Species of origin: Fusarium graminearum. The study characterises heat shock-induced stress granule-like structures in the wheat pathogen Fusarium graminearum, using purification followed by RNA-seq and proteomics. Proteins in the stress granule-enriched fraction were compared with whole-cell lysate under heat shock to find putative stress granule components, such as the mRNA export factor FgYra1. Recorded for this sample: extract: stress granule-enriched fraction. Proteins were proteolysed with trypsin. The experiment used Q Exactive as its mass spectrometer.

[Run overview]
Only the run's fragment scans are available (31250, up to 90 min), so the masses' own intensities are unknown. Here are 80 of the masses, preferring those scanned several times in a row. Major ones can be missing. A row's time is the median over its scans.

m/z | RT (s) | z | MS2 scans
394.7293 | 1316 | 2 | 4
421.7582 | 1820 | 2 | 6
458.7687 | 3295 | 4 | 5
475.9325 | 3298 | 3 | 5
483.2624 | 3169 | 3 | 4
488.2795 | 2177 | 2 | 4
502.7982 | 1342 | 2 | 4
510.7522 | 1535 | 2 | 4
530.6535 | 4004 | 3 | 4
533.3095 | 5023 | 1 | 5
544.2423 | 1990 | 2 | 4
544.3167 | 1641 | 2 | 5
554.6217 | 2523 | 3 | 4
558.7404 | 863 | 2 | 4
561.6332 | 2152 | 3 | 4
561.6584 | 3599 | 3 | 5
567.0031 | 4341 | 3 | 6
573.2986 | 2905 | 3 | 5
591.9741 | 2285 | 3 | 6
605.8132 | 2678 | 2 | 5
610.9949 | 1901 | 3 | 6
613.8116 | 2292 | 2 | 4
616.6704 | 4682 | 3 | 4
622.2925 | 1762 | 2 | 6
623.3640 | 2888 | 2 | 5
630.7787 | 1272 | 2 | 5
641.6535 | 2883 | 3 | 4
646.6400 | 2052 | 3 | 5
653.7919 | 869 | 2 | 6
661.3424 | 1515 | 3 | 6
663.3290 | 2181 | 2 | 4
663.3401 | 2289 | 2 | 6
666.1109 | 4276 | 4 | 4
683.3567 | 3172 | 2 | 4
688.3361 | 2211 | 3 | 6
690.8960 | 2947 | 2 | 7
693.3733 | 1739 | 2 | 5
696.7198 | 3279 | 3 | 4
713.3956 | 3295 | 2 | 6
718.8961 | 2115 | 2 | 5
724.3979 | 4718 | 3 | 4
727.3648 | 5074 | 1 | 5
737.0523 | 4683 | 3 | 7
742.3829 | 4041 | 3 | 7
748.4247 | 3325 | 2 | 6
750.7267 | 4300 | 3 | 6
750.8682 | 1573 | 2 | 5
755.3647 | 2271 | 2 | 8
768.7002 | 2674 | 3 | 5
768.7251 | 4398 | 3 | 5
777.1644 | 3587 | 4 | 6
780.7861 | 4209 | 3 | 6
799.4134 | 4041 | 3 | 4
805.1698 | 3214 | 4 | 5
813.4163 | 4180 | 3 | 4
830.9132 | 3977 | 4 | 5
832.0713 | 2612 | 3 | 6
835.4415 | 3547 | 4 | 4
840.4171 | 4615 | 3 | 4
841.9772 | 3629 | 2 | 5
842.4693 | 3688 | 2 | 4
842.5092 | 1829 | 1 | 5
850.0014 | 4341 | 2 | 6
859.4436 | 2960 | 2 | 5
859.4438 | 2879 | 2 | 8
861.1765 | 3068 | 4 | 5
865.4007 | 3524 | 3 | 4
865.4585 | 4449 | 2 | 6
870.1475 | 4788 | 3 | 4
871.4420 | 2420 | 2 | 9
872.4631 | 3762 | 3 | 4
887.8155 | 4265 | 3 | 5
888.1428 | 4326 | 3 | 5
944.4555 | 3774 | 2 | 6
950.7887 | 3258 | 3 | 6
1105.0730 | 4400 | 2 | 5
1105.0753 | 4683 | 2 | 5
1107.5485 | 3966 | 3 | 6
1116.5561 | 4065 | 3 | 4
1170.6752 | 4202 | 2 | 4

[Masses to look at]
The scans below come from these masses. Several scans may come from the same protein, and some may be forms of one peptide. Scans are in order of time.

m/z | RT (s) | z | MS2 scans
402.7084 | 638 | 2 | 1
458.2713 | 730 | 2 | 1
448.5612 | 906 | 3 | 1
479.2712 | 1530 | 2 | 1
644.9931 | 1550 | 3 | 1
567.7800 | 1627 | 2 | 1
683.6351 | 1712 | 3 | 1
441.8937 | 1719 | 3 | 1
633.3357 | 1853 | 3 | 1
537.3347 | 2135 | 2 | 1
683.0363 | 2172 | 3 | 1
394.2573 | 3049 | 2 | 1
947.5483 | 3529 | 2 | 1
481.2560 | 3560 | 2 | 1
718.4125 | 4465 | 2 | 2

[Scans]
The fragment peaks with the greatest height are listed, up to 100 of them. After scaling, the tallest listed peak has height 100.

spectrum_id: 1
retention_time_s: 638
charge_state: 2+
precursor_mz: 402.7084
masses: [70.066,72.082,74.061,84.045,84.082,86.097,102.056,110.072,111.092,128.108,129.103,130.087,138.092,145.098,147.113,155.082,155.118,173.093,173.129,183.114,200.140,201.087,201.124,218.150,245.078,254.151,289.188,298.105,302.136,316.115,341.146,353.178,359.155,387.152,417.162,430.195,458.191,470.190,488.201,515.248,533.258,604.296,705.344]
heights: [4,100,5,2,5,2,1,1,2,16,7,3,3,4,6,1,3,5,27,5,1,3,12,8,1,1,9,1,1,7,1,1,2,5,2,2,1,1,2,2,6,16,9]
First choice: VTAEDAAK, 99%
Source protein: DNA-directed RNA polymerases I and III subunit RPAC1 (FUG_LOCUS431732, A0A2H3G1X3, Gibberella zeae)
Fragment annotation: immonium V = 72.082, immonium T = 74.061, immonium E-H2O = 84.045, immonium K-NH3 = 84.082, immonium E = 102.056, y1-H2O = 129.103, y1-NH3 = 130.087, internal TA-CO = 145.098, y1 = 147.113, internal TA-H2O = 155.082, internal TA = 173.093, a2 = 173.129, b2-H2O = 183.114, y2-H2O = 200.140, internal AE = 201.087, b2 = 201.124, y2 = 218.150, internal ED = 245.078, b3-H2O = 254.151, y3 = 289.188, internal AED-H2O = 298.105, internal TAE = 302.136, internal AED = 316.115, y7++ = 353.178, internal AEDA = 387.152, internal TAED = 417.162, y5-H2O = 515.248, y5 = 533.258, y6 = 604.296, y7 = 705.344

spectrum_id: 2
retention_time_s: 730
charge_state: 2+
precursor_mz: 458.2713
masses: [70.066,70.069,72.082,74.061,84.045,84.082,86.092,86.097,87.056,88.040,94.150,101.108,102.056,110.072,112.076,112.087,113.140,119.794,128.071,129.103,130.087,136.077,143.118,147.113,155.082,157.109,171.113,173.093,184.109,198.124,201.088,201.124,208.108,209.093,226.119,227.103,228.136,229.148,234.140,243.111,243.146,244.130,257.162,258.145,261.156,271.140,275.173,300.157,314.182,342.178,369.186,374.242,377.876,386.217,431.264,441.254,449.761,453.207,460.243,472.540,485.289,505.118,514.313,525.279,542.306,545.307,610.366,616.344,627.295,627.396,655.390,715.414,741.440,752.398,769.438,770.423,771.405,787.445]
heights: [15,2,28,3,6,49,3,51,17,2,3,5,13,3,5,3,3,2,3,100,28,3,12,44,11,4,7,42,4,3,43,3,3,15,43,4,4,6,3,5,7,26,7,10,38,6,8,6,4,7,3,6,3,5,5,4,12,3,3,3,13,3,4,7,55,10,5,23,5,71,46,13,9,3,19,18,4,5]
First choice: RQTVGINK, 99%
Source protein: DNA-directed RNA polymerases I and III subunit RPAC1 (FUG_LOCUS431732, A0A2H3G1X3, Gibberella zeae)
Fragment annotation: immonium V = 72.082, immonium T = 74.061, immonium Q-NH3 = 84.045, immonium K-NH3 = 84.082, immonium L/I = 86.097, immonium N = 87.056, immonium K = 101.108, immonium R-NH3 = 112.087, y1-H2O = 129.103, y1-NH3 = 130.087, y1 = 147.113, b4-H2O++ = 234.140, b4++ = 243.146, y2-NH3 = 244.130, internal TVG = 258.145, y2 = 261.156, b3-NH3 = 369.186, y3 = 374.242, b3 = 386.217, y4 = 431.264, p-NH3++ = 449.761, b4 = 485.289, a5 = 514.313, b5-NH3 = 525.279, b5 = 542.306, a6 = 627.396, b6 = 655.390, a7 = 741.440, b7 = 769.438
Probably mixed in: AEVAGNVQK, charge 2, m/z 458.25; its peaks: b2 = 201.088, y2 = 275.173, b3 = 300.157, y5 = 545.307, y6 = 616.344, y7 = 715.414

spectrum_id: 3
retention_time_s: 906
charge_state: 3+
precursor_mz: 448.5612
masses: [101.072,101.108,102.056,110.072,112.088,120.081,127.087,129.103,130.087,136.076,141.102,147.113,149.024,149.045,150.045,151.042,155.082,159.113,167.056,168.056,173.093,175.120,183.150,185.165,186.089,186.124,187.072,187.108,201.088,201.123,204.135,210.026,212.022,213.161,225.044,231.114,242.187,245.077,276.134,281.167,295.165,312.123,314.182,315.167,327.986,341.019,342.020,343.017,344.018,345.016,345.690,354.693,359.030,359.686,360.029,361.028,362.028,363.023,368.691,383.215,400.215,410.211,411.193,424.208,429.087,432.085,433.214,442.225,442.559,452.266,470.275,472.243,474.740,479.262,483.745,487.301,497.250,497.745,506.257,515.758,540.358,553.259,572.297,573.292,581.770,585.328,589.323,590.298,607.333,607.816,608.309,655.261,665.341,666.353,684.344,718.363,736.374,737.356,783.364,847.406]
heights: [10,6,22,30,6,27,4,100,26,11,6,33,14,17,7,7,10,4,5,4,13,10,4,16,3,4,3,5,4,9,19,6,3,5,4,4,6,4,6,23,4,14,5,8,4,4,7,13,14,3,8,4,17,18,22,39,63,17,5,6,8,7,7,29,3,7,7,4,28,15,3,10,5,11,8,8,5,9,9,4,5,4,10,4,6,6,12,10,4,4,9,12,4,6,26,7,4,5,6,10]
First choice: EALRHEEFQGK, 99%
Source protein: DNA-directed RNA polymerases I and III subunit RPAC1 (FUG_LOCUS431732, A0A2H3G1X3, Gibberella zeae)
Fragment annotation: immonium Q = 101.072, immonium K = 101.108, a1 = 102.056, immonium H = 110.072, immonium R-NH3 = 112.088, immonium F = 120.081, y1-H2O = 129.103, y1-NH3 = 130.087, y1 = 147.113, a2 = 173.093, y2-H2O = 186.124, y2-NH3 = 187.108, b2 = 201.088, y2 = 204.135, b5-H2O++ = 295.165, y3-H2O = 314.182, y3-NH3 = 315.167, b6-H2O++ = 359.686, b6++ = 368.691, b7-H2O++ = 424.208, b7++ = 433.214, p-H2O+++ = 442.559, b4-H2O = 452.266, b4 = 470.275, y4 = 479.262, b8-H2O++ = 497.745, y8++ = 515.758, y9++ = 572.297, b5-H2O = 589.323, b5-NH3 = 590.298, b5 = 607.333, y10++ = 607.816, y5 = 608.309, b6-H2O = 718.363, b6 = 736.374, y6 = 737.356, b7-H2O = 847.406

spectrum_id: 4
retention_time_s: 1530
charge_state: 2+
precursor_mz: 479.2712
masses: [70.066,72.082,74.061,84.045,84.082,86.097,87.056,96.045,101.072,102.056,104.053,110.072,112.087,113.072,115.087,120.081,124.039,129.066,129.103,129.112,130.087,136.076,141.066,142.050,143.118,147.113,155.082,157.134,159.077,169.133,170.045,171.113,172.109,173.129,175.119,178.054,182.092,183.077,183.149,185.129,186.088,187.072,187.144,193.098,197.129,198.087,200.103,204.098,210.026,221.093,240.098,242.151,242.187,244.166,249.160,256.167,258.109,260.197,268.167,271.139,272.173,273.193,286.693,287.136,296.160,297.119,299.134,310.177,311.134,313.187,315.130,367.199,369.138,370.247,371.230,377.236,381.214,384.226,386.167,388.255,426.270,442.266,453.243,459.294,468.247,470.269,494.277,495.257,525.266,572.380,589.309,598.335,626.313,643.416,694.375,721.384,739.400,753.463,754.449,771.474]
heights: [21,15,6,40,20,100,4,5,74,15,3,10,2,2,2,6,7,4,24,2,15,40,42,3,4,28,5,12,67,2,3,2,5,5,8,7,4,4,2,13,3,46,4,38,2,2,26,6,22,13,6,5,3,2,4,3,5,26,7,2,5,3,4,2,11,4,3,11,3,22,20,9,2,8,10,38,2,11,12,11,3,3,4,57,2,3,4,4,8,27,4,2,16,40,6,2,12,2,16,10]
First choice: GEQAIAQLK, 99%
Source protein: Light induced alcohol dehydrogenase Bli-4 (FUG_LOCUS72941, A0A4U9FBI3, Gibberella zeae)
Fragment annotation: immonium E-H2O = 84.045, immonium K-NH3 = 84.082, immonium L/I = 86.097, immonium Q = 101.072, immonium E = 102.056, y1-H2O = 129.103, y1-NH3 = 130.087, y1 = 147.113, a2 = 159.077, b2 = 187.072, y2-H2O = 242.187, internal AIA = 256.167, y2 = 260.197, y5++ = 286.693, a3 = 287.136, b3-H2O = 297.119, internal QAI = 313.187, b3 = 315.130, b4-NH3 = 369.138, y3-H2O = 370.247, y3-NH3 = 371.230, internal QAIA = 384.226, b4 = 386.167, y3 = 388.255, internal IAQL = 426.270, y4-NH3 = 442.266, y4 = 459.294, p-H2O++ = 470.269, y5 = 572.380, y6 = 643.416, y7-NH3 = 754.449, y7 = 771.474
Probably mixed in: GYLTGSAYK, charge 2, m/z 480.24; its peaks: b2 = 221.093, y2 = 310.177, y3 = 381.214, y4 = 468.247, y5 = 525.266, y6 = 626.313, y7 = 739.400

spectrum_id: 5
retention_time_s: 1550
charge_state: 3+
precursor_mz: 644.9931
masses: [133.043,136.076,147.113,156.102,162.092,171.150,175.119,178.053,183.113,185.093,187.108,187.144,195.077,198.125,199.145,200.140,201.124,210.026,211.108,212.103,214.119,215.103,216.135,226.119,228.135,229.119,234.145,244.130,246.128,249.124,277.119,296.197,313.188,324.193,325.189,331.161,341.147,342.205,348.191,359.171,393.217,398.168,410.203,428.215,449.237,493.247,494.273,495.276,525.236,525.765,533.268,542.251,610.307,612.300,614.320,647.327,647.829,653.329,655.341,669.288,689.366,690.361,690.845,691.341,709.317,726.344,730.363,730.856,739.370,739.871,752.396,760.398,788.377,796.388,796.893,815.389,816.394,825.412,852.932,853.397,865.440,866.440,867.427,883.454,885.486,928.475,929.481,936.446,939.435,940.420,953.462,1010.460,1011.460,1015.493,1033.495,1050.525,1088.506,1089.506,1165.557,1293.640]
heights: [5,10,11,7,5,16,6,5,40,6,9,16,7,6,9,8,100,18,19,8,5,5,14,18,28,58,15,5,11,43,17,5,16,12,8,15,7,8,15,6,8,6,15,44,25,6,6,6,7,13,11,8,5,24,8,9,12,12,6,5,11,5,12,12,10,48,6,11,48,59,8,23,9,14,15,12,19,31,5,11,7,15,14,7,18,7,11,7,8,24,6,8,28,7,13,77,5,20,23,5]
First choice: EVINPSKDPQVNYTNSK, 99%
Source protein: Light induced alcohol dehydrogenase Bli-4 (FUG_LOCUS72941, A0A4U9FBI3, Gibberella zeae)
Fragment annotation: immonium Y = 136.076, y1 = 147.113, internal PS = 185.093, internal PQ-CO = 198.125, internal IN-CO = 200.140, a2 = 201.124, b2-H2O = 211.108, internal NP = 212.103, internal VN = 214.119, y2-H2O = 216.135, internal PQ = 226.119, internal IN = 228.135, b2 = 229.119, y2 = 234.145, internal KD = 244.130, internal PSK = 313.188, b3-H2O = 324.193, internal INP = 325.189, y3-NH3 = 331.161, internal DPQ = 341.147, b3 = 342.205, y3 = 348.191, internal PSKD = 428.215, y4 = 449.237, y9++ = 525.765, y5 = 612.300, y11++ = 647.327, y11++ iso1 = 647.829, internal PSKDPQ = 653.329, y12++ = 690.845, y12++ iso1 = 691.341, y6-NH3 = 709.317, y6 = 726.344, y13-H2O++ = 730.363, y13-NH3++ = 730.856, y13++ = 739.370, y13++ iso1 = 739.871, y14++ = 796.388, y14++ iso1 = 796.893, y7 = 825.412, y15++ = 852.932, b8-H2O = 865.440, b8 = 883.454, y8-NH3 = 936.446, y8 = 953.462, y9-NH3 = 1033.495, y9 = 1050.525, y10 = 1165.557, y11 = 1293.640

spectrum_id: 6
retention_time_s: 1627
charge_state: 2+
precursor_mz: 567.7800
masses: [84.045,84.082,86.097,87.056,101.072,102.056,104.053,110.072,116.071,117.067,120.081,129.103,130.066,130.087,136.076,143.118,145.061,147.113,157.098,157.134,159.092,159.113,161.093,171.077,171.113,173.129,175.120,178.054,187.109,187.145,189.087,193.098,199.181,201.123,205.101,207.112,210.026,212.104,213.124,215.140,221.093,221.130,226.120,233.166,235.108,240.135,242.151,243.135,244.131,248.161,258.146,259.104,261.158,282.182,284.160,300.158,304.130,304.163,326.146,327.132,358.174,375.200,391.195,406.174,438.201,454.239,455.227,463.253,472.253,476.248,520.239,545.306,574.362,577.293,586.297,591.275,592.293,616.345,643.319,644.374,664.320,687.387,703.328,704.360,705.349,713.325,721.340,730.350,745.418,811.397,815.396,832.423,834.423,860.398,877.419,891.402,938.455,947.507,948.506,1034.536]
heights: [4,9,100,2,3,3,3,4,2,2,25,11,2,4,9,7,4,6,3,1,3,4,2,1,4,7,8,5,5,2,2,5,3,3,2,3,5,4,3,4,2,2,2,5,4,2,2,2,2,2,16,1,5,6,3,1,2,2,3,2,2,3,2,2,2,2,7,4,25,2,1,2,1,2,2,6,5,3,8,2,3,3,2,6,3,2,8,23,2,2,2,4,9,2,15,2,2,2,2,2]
First choice: SGLFSGNPNNK, 99%
Source protein: Uracil catabolism protein 4 (FUG_LOCUS18562, A0A2H3GPB2, Gibberella zeae)
Fragment annotation: immonium K-NH3 = 84.082, immonium L/I = 86.097, immonium N = 87.056, a2 = 117.067, immonium F = 120.081, y1-H2O = 129.103, y1-NH3 = 130.087, internal GL-CO = 143.118, b2 = 145.061, y1 = 147.113, internal GL = 171.113, internal FS-CO = 207.112, internal NP = 212.104, internal FS = 235.108, b3-H2O = 240.135, y2-NH3 = 244.131, b3 = 258.146, internal SGN = 259.104, y2 = 261.158, internal NPN = 326.146, y3-NH3 = 358.174, y3 = 375.200, internal FSGN = 406.174, y4-NH3 = 455.227, y4 = 472.253, y5 = 586.297, y6 = 643.319, y7-NH3 = 713.325, y7 = 730.350, y8-NH3 = 860.398, y8 = 877.419
Probably mixed in: TSLQLAESER, charge 2, m/z 567.29; its peaks: y1 = 175.120, b2 = 189.087, y2 = 304.163, y3 = 391.195, y4 = 520.239, y5 = 591.275, y6 = 704.360, y7 = 832.423

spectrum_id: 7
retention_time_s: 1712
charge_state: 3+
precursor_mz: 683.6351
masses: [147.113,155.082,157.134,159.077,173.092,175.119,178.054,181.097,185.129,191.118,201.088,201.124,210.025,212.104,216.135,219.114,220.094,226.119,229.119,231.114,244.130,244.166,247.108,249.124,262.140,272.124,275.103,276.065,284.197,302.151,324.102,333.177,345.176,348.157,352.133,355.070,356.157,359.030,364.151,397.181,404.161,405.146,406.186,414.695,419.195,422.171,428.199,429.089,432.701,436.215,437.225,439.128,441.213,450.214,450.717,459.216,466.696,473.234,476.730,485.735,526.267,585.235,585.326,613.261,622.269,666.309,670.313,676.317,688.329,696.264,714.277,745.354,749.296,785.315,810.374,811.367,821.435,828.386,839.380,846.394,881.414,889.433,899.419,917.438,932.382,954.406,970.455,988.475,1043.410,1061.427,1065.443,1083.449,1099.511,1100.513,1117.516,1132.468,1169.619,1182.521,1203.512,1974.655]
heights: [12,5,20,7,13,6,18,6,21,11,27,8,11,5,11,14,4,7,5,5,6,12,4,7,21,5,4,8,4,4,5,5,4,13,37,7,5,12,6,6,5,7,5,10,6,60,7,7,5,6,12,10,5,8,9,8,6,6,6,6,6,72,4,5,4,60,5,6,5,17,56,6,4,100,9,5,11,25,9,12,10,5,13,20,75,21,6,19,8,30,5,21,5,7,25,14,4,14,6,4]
First choice: SKEQGGTGTAAEFAEYC[+57.0215]DK, 99%
Source protein: Light induced alcohol dehydrogenase Bli-4 (FUG_LOCUS72941, A0A4U9FBI3, Gibberella zeae)
Fragment annotation: y1 = 147.113, internal GT = 159.077, b3++ = 173.092, internal FA-CO = 191.118, internal AE = 201.088, b2 = 216.135, internal FA = 219.114, y2-H2O = 244.130, y2 = 262.140, internal AAE = 272.124, internal C[+57.0215]D = 276.065, internal YC[+57.0215] = 324.102, b3 = 345.176, internal AEF = 348.157, internal AEY = 364.151, y3-H2O = 404.161, y3-NH3 = 405.146, b9-H2O++ = 414.695, internal AAEF = 419.195, y3 = 422.171, internal YC[+57.0215]D = 439.128, b10-H2O++ = 450.214, b10-H2O++ iso1 = 450.717, b10++ = 459.216, y7++ = 466.696, b4 = 473.234, b11-H2O++ = 485.735, y4 = 585.235, b7-H2O = 670.313, b7 = 688.329, y5-H2O = 696.264, y5 = 714.277, b8 = 745.354, y6 = 785.315, b9-H2O = 828.386, b9 = 846.394, a10 = 889.433, b10-H2O = 899.419, b10 = 917.438, y7 = 932.382, b11-H2O = 970.455, b11 = 988.475, y8-H2O = 1043.410, y8 = 1061.427, b12-H2O = 1099.511, b12-H2O iso1 = 1100.513, b12 = 1117.516, y9 = 1132.468, y10 = 1203.512

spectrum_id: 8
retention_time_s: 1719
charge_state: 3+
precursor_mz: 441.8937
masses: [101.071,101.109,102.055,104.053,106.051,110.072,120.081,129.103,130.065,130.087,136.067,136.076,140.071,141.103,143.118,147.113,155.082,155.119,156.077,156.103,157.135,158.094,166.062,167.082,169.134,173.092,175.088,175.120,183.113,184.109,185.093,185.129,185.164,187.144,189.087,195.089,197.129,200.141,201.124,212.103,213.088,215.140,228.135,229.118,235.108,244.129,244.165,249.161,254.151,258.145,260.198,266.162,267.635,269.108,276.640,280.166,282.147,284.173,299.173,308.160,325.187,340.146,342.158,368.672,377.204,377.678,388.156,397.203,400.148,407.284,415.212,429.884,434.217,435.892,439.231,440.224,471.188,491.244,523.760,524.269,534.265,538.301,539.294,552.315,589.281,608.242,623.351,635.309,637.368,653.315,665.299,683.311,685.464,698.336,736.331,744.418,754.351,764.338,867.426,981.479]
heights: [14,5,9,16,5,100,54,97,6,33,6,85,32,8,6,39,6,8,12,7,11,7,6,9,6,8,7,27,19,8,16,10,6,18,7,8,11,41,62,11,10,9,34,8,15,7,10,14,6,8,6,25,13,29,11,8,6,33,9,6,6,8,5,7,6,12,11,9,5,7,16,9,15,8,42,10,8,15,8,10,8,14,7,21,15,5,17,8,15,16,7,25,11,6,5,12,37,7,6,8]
First choice: QTINLAMHMHK, 99%
Source protein: DNA-directed RNA polymerases I and III subunit RPAC1 (FUG_LOCUS431732, A0A2H3G1X3, Gibberella zeae)
Fragment annotation: a1 = 101.071, immonium M = 104.053, immonium H = 110.072, y1-H2O = 129.103, y1-NH3 = 130.087, y1 = 147.113, b2-H2O = 212.103, b2-NH3 = 213.088, y2-H2O = 266.162, y4++ = 276.640, y2 = 284.173, internal NLA = 299.173, b3-H2O = 325.187, internal AMH = 340.146, y5++ = 342.158, y6++ = 377.678, y3-H2O = 397.203, internal MHM = 400.148, y3 = 415.212, y7++ = 434.217, p-H2O+++ = 435.892, b4-H2O = 439.231, internal AMHM = 471.188, y8++ = 491.244, y4-H2O = 534.265, b5-H2O = 552.315, b10++ = 589.281, b6-H2O = 623.351, y5 = 683.311, y6 = 754.351, y7 = 867.426, y8 = 981.479

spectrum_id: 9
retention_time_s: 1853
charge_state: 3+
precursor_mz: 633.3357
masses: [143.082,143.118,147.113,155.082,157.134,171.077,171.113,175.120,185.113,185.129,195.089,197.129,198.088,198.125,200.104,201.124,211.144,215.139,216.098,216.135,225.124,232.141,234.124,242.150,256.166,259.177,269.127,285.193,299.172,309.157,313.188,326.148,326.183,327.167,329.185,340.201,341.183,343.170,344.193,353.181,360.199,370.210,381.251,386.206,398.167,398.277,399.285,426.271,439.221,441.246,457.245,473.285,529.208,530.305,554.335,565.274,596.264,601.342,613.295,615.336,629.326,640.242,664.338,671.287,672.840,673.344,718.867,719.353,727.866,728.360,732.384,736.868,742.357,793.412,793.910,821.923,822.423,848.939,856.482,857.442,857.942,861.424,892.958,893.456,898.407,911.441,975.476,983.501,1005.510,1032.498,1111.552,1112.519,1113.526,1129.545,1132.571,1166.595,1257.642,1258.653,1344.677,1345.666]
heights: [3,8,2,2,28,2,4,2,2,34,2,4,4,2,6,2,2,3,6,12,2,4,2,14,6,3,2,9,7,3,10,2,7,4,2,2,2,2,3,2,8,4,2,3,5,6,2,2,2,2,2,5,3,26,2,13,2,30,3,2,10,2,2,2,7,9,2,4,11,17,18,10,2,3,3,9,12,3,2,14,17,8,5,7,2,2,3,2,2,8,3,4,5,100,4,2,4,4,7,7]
First choice: LAAGLQSKPGNEMAGIQGR, 99%
Source protein: Uracil catabolism protein 4 (FUG_LOCUS18562, A0A2H3GPB2, Gibberella zeae)
Fragment annotation: internal AA = 143.082, internal GL-CO = 143.118, internal PG = 155.082, a2 = 157.134, internal GL = 171.113, y1 = 175.120, b2 = 185.129, internal QS-H2O = 198.088, internal SK-H2O = 198.125, internal AAG = 200.104, internal QS = 216.098, internal SK = 216.135, y2 = 232.141, internal LQ = 242.150, b3 = 256.166, internal PGN = 269.127, a4 = 285.193, internal GLQ = 299.172, b4 = 313.188, internal QSK-H2O = 326.183, internal LQS = 329.185, y3-NH3 = 343.170, internal QSK = 344.193, y3 = 360.199, internal AGLQ = 370.210, internal GLQS = 386.206, internal PGNE = 398.167, a5 = 398.277, b5 = 426.271, internal QSKP = 441.246, y4 = 473.285, internal PGNEM = 529.208, y5 = 530.305, b6 = 554.335, y11++ = 565.274, y6 = 601.342, y12++ = 629.326, y13++ = 672.840, y13++ iso1 = 673.344, y14-H2O++ = 727.866, y14-NH3++ = 728.360, y7 = 732.384, y14++ = 736.868, y15++ = 793.412, y15++ iso1 = 793.910, y16++ = 821.923, y16++ iso1 = 822.423, y17++ = 857.442, y17++ iso1 = 857.942, y8 = 861.424, y18++ = 892.958, y18++ iso1 = 893.456, y9 = 975.476, y10 = 1032.498, y11-NH3 = 1112.519, y11-NH3 iso1 = 1113.526, y11 = 1129.545, y12 = 1257.642, y12 iso1 = 1258.653, y13 = 1344.677

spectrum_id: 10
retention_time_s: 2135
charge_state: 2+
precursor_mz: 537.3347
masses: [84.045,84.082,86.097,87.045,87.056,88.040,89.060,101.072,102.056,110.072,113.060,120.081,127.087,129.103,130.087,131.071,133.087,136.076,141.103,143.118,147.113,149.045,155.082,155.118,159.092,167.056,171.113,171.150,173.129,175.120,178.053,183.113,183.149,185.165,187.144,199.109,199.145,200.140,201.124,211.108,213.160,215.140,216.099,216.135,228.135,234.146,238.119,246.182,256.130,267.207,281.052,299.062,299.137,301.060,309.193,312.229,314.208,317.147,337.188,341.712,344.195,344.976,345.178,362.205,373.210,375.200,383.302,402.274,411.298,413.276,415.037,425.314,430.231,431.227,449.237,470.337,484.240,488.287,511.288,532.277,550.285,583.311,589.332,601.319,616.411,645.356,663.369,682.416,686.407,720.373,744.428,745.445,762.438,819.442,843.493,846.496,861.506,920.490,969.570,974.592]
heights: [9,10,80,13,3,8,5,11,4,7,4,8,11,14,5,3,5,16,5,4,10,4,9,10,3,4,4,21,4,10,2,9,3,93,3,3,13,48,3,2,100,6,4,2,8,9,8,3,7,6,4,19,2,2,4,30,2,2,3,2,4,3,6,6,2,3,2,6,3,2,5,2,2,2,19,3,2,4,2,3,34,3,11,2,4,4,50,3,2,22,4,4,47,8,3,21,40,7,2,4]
First choice: VLVVLTSQSK, 90%
Source protein: D-lactate dehydratase (FUG_LOCUS237166, A0A2H3GNQ5, Gibberella zeae)
Fragment annotation: immonium Q-NH3 = 84.045, immonium K-NH3 = 84.082, immonium L/I = 86.097, immonium Q = 101.072, y1-H2O = 129.103, y1-NH3 = 130.087, y1 = 147.113, internal VV-CO = 171.150, a2 = 185.165, internal LT-CO = 187.144, internal VV = 199.145, b2 = 213.160, internal LT = 215.140, internal SQ = 216.099, y2-H2O = 216.135, y2 = 234.146, internal TSQ-H2O = 299.137, b3 = 312.229, internal VLT = 314.208, internal TSQ = 317.147, y3-H2O = 344.195, y3-NH3 = 345.178, y3 = 362.205, y7-NH3++ = 373.210, a4 = 383.302, b4 = 411.298, internal VVLT = 413.276, internal LVVL = 425.314, internal LTSQ = 430.231, y4-H2O = 431.227, y4 = 449.237, y5-H2O = 532.277, y5 = 550.285, y6-H2O = 645.356, y6 = 663.369, y7-H2O = 744.428, y7 = 762.438, y8-H2O = 843.493, y8 = 861.506, y9 = 974.592
Probably mixed in: GPTVMTLAER, charge 2, m/z 537.79; its peaks: b2 = 155.082, y1 = 175.120, b3 = 256.130, y3 = 375.200, y4 = 488.287, y5 = 589.332, y6 = 720.373, y7 = 819.442, y8 = 920.490

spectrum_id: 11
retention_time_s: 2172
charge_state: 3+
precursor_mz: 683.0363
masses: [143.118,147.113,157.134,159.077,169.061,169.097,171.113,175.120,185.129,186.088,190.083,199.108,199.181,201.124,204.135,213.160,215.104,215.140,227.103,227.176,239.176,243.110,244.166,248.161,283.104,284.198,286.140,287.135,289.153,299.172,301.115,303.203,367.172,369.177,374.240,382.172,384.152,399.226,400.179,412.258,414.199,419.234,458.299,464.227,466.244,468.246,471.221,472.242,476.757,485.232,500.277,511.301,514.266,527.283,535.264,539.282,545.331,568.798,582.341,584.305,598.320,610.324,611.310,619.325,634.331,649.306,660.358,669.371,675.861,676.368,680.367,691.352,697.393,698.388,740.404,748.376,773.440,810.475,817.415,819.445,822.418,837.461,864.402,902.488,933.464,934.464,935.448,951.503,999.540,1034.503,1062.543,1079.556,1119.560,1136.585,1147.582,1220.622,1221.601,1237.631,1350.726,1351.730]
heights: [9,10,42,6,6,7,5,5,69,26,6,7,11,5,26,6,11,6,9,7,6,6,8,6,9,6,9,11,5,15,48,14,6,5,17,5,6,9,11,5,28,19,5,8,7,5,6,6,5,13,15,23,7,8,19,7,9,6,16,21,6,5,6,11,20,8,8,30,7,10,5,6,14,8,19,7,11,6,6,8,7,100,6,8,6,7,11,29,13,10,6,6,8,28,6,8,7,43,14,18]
First choice: LAVDGQIITGQNPASAHAVGK, 99%
Source protein: D-lactate dehydratase (FUG_LOCUS237166, A0A2H3GNQ5, Gibberella zeae)
Fragment annotation: internal AV-CO = 143.118, y1 = 147.113, a2 = 157.134, internal TG = 159.077, internal PA = 169.097, internal AV = 171.113, b2 = 185.129, internal GQ = 186.088, internal II-CO = 199.181, y2 = 204.135, internal VD = 215.104, internal IT = 215.140, internal II = 227.176, internal QN = 243.110, b3 = 284.198, internal AVD = 286.140, internal TGQ = 287.135, internal GQI = 299.172, internal DGQ = 301.115, y3 = 303.203, internal ASAH = 367.172, y4 = 374.240, b4 = 399.226, internal GQII = 412.258, internal DGQI = 414.199, y9++ = 419.234, internal PASAH = 464.227, y5 = 511.301, internal PASAHA = 535.264, y12++ = 568.798, y6 = 582.341, b6 = 584.305, y13++ = 619.325, y7 = 669.371, y14++ = 675.861, y14++ iso1 = 676.368, b7-NH3 = 680.367, b7 = 697.393, y8 = 740.404, b8 = 810.475, y9-H2O = 819.445, y9 = 837.461, y10 = 951.503, y11-NH3 = 1062.543, y11 = 1079.556, y12-NH3 = 1119.560, y12 = 1136.585, y13 = 1237.631, y14 = 1350.726, y14 iso1 = 1351.730

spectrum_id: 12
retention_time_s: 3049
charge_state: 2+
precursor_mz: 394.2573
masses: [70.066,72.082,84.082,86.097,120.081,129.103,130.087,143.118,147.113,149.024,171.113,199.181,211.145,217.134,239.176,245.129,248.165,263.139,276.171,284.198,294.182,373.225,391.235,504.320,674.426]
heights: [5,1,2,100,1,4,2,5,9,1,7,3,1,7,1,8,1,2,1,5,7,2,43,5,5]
First choice: LGLIPFK, 99%
Source protein: DNA-directed RNA polymerases I and III subunit RPAC1 (FUG_LOCUS431732, A0A2H3G1X3, Gibberella zeae)
Fragment annotation: immonium P = 70.066, immonium K-NH3 = 84.082, immonium L/I = 86.097, immonium F = 120.081, y1-H2O = 129.103, y1-NH3 = 130.087, a2 = 143.118, y1 = 147.113, b2 = 171.113, internal IP = 211.145, internal PF-CO = 217.134, internal PF = 245.129, y2-H2O = 276.171, b3 = 284.198, y2 = 294.182, y3-H2O = 373.225, y3 = 391.235, y4 = 504.320, y6 = 674.426

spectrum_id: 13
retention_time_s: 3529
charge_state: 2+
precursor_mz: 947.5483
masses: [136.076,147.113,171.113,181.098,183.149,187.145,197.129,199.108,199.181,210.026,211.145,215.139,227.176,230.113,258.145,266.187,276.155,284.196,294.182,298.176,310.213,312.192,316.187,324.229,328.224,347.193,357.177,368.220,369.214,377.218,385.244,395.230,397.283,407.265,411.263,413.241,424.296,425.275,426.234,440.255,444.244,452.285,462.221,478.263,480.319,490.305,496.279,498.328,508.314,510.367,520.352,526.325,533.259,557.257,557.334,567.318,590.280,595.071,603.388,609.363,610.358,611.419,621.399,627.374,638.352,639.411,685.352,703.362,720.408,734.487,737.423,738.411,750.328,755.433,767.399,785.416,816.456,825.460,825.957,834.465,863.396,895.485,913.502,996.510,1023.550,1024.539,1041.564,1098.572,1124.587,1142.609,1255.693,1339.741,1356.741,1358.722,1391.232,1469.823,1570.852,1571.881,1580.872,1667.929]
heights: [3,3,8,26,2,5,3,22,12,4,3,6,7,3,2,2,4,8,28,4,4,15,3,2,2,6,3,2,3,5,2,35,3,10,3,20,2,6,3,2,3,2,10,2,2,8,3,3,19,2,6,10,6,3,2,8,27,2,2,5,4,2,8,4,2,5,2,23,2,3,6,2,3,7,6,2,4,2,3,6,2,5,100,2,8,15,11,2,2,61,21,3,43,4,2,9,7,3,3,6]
First choice: LLPTITITQPILGADAEK, 99%
Source protein: DNA-directed RNA polymerases I and III subunit RPAC1 (FUG_LOCUS431732, A0A2H3G1X3, Gibberella zeae)
Fragment annotation: y1 = 147.113, internal LG = 171.113, internal PT-H2O = 181.098, internal LP-CO = 183.149, internal TI-CO = 187.145, internal TI-H2O = 197.129, internal PT = 199.108, a2 = 199.181, internal LP = 211.145, internal TI = 215.139, b2 = 227.176, internal TQ = 230.113, y2-H2O = 258.145, y2 = 276.155, internal ILG = 284.196, internal LPT-H2O = 294.182, internal TIT-H2O = 298.176, internal ITI-H2O = 310.213, internal LPT = 312.192, internal TIT = 316.187, b3 = 324.229, internal ITI = 328.224, y3 = 347.193, internal LGAD = 357.177, a4 = 397.283, b4-H2O = 407.265, internal PTIT = 413.241, b4 = 425.275, internal ITQP = 440.255, internal TITQ = 444.244, internal QPIL = 452.285, y4 = 462.221, b5-H2O = 520.352, internal PTITI = 526.325, y5 = 533.259, internal PILGAD = 567.318, y6 = 590.280, a6 = 611.419, b6-H2O = 621.399, internal PTITIT = 627.374, b6 = 639.411, y7-H2O = 685.352, y7 = 703.362, b7-H2O = 734.487, y8 = 816.456, y16-H2O++ = 825.460, y16-NH3++ = 825.957, y16++ = 834.465, y9-H2O = 895.485, y9 = 913.502, y10-H2O = 1023.550, y10-NH3 = 1024.539, y10 = 1041.564, y11-H2O = 1124.587, y11 = 1142.609, y12 = 1255.693, y13 = 1356.741, y14 = 1469.823, y16 = 1667.929

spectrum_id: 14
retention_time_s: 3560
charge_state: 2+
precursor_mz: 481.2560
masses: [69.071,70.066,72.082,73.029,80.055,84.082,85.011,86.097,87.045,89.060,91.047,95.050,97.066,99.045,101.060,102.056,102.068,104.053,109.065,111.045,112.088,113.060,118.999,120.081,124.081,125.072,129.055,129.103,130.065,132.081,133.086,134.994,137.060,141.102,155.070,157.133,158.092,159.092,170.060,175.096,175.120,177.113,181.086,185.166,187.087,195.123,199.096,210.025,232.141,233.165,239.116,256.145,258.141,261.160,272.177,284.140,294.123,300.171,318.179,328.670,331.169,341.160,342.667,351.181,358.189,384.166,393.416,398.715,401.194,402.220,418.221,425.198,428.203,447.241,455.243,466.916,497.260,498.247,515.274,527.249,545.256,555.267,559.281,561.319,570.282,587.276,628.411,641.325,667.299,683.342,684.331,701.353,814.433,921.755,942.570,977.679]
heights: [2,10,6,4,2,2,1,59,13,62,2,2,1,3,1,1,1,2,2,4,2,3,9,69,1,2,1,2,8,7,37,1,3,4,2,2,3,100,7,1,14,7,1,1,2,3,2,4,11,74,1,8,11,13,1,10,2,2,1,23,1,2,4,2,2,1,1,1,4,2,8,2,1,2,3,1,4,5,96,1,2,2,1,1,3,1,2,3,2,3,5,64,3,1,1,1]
First choice: FIWPWGR, 99%
Source protein: Light induced alcohol dehydrogenase Bli-4 (FUG_LOCUS72941, A0A4U9FBI3, Gibberella zeae)
Fragment annotation: immonium P = 70.066, immonium L/I = 86.097, immonium R-NH3 = 112.088, immonium F = 120.081, y1-NH3 = 158.092, immonium W = 159.092, y1 = 175.120, y2 = 232.141, a2 = 233.165, internal WP-CO = 256.145, y4++ = 258.141, b2 = 261.160, internal IW-CO = 272.177, internal WP = 284.140, internal IW = 300.171, internal PWG = 341.160, y5-NH3++ = 342.667, y5++ = 351.181, y3-NH3 = 401.194, y3 = 418.221, b3 = 447.241, y4-H2O = 497.260, y4-NH3 = 498.247, y4 = 515.274, y5-NH3 = 684.331, y5 = 701.353, y6 = 814.433

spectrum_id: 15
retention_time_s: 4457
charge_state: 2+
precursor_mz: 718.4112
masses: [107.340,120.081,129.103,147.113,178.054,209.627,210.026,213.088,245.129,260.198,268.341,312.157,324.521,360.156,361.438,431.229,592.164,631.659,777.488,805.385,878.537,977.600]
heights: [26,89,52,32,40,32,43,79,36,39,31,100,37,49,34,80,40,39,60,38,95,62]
First choice: FPDVVTFVTGIIK, 99%
Source protein: Uracil catabolism protein 4 (FUG_LOCUS18562, A0A2H3GPB2, Gibberella zeae)
Fragment annotation: immonium F = 120.081, y1-H2O = 129.103, y1 = 147.113, internal PD = 213.088, b2 = 245.129, y2 = 260.198, internal PDV = 312.157, b3 = 360.156, y7 = 777.488, y8 = 878.537, y9 = 977.600

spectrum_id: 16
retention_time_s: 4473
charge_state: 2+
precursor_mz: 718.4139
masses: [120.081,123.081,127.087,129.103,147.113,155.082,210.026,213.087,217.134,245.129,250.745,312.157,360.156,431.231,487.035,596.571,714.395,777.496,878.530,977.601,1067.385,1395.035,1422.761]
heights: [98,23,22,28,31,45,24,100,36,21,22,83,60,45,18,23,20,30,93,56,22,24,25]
The same precursor as scan 15 and at about the same time. Recurring here: that scan's b2, b3, y1, y7, y8 and y9.
First choice: FPDVVTFVTGIIK, 99%
Source protein: Uracil catabolism protein 4 (FUG_LOCUS18562, A0A2H3GPB2, Gibberella zeae)
Fragment annotation: immonium F = 120.081, y1-H2O = 129.103, y1 = 147.113, internal PD = 213.087, a2 = 217.134, b2 = 245.129, internal PDV = 312.157, b3 = 360.156, y7 = 777.496, y8 = 878.530, y9 = 977.601

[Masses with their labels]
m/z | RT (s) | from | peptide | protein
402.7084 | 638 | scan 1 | VTAEDAAK | DNA-directed RNA polymerases I and III subunit RPAC1 (A0A2H3G1X3)
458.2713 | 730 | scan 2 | RQTVGINK | DNA-directed RNA polymerases I and III subunit RPAC1 (A0A2H3G1X3)
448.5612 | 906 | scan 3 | EALRHEEFQGK | DNA-directed RNA polymerases I and III subunit RPAC1 (A0A2H3G1X3)
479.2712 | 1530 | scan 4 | GEQAIAQLK | Light induced alcohol dehydrogenase Bli-4 (A0A4U9FBI3)
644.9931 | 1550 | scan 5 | EVINPSKDPQVNYTNSK | Light induced alcohol dehydrogenase Bli-4 (A0A4U9FBI3)
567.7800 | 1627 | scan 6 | SGLFSGNPNNK | Uracil catabolism protein 4 (A0A2H3GPB2)
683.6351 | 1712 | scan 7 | SKEQGGTGTAAEFAEYC[+57.0215]DK | Light induced alcohol dehydrogenase Bli-4 (A0A4U9FBI3)
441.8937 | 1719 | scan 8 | QTINLAMHMHK | DNA-directed RNA polymerases I and III subunit RPAC1 (A0A2H3G1X3)
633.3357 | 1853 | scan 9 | LAAGLQSKPGNEMAGIQGR | Uracil catabolism protein 4 (A0A2H3GPB2)
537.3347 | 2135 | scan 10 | VLVVLTSQSK | D-lactate dehydratase (A0A2H3GNQ5)
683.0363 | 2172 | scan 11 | LAVDGQIITGQNPASAHAVGK | D-lactate dehydratase (A0A2H3GNQ5)
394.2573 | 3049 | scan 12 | LGLIPFK | DNA-directed RNA polymerases I and III subunit RPAC1 (A0A2H3G1X3)
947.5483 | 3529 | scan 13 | LLPTITITQPILGADAEK | DNA-directed RNA polymerases I and III subunit RPAC1 (A0A2H3G1X3)
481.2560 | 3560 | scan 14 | FIWPWGR | Light induced alcohol dehydrogenase Bli-4 (A0A4U9FBI3)
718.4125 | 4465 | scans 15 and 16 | FPDVVTFVTGIIK | Uracil catabolism protein 4 (A0A2H3GPB2)

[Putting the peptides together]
- Scans 1, 2, 3, 8, 12 and 13: 6 peptides of DNA-directed RNA polymerases I and III subunit RPAC1 (FUG_LOCUS431732, A0A2H3G1X3, Gibberella zeae). These scans cover residues 21-28, 120-126, 227-237, 256-273, 288-295 and 322-332 of its 381 residues.
- Scans 4, 5, 7 and 14: 4 peptides of Light induced alcohol dehydrogenase Bli-4 (FUG_LOCUS72941, A0A4U9FBI3, Gibberella zeae). These scans cover residues 62-70, 186-202, 278-284 and 299-317 of its 323 residues.
- Scans 6, 9, 15 and 16: 3 peptides of Uracil catabolism protein 4 (FUG_LOCUS18562, A0A2H3GPB2, Gibberella zeae). These scans cover residues 113-125, 217-227 and 243-261 of its 527 residues.
- Scans 10 and 11: 2 peptides of D-lactate dehydratase (FUG_LOCUS237166, A0A2H3GNQ5, Gibberella zeae). These scans cover residues 5-14 and 198-218 of its 226 residues.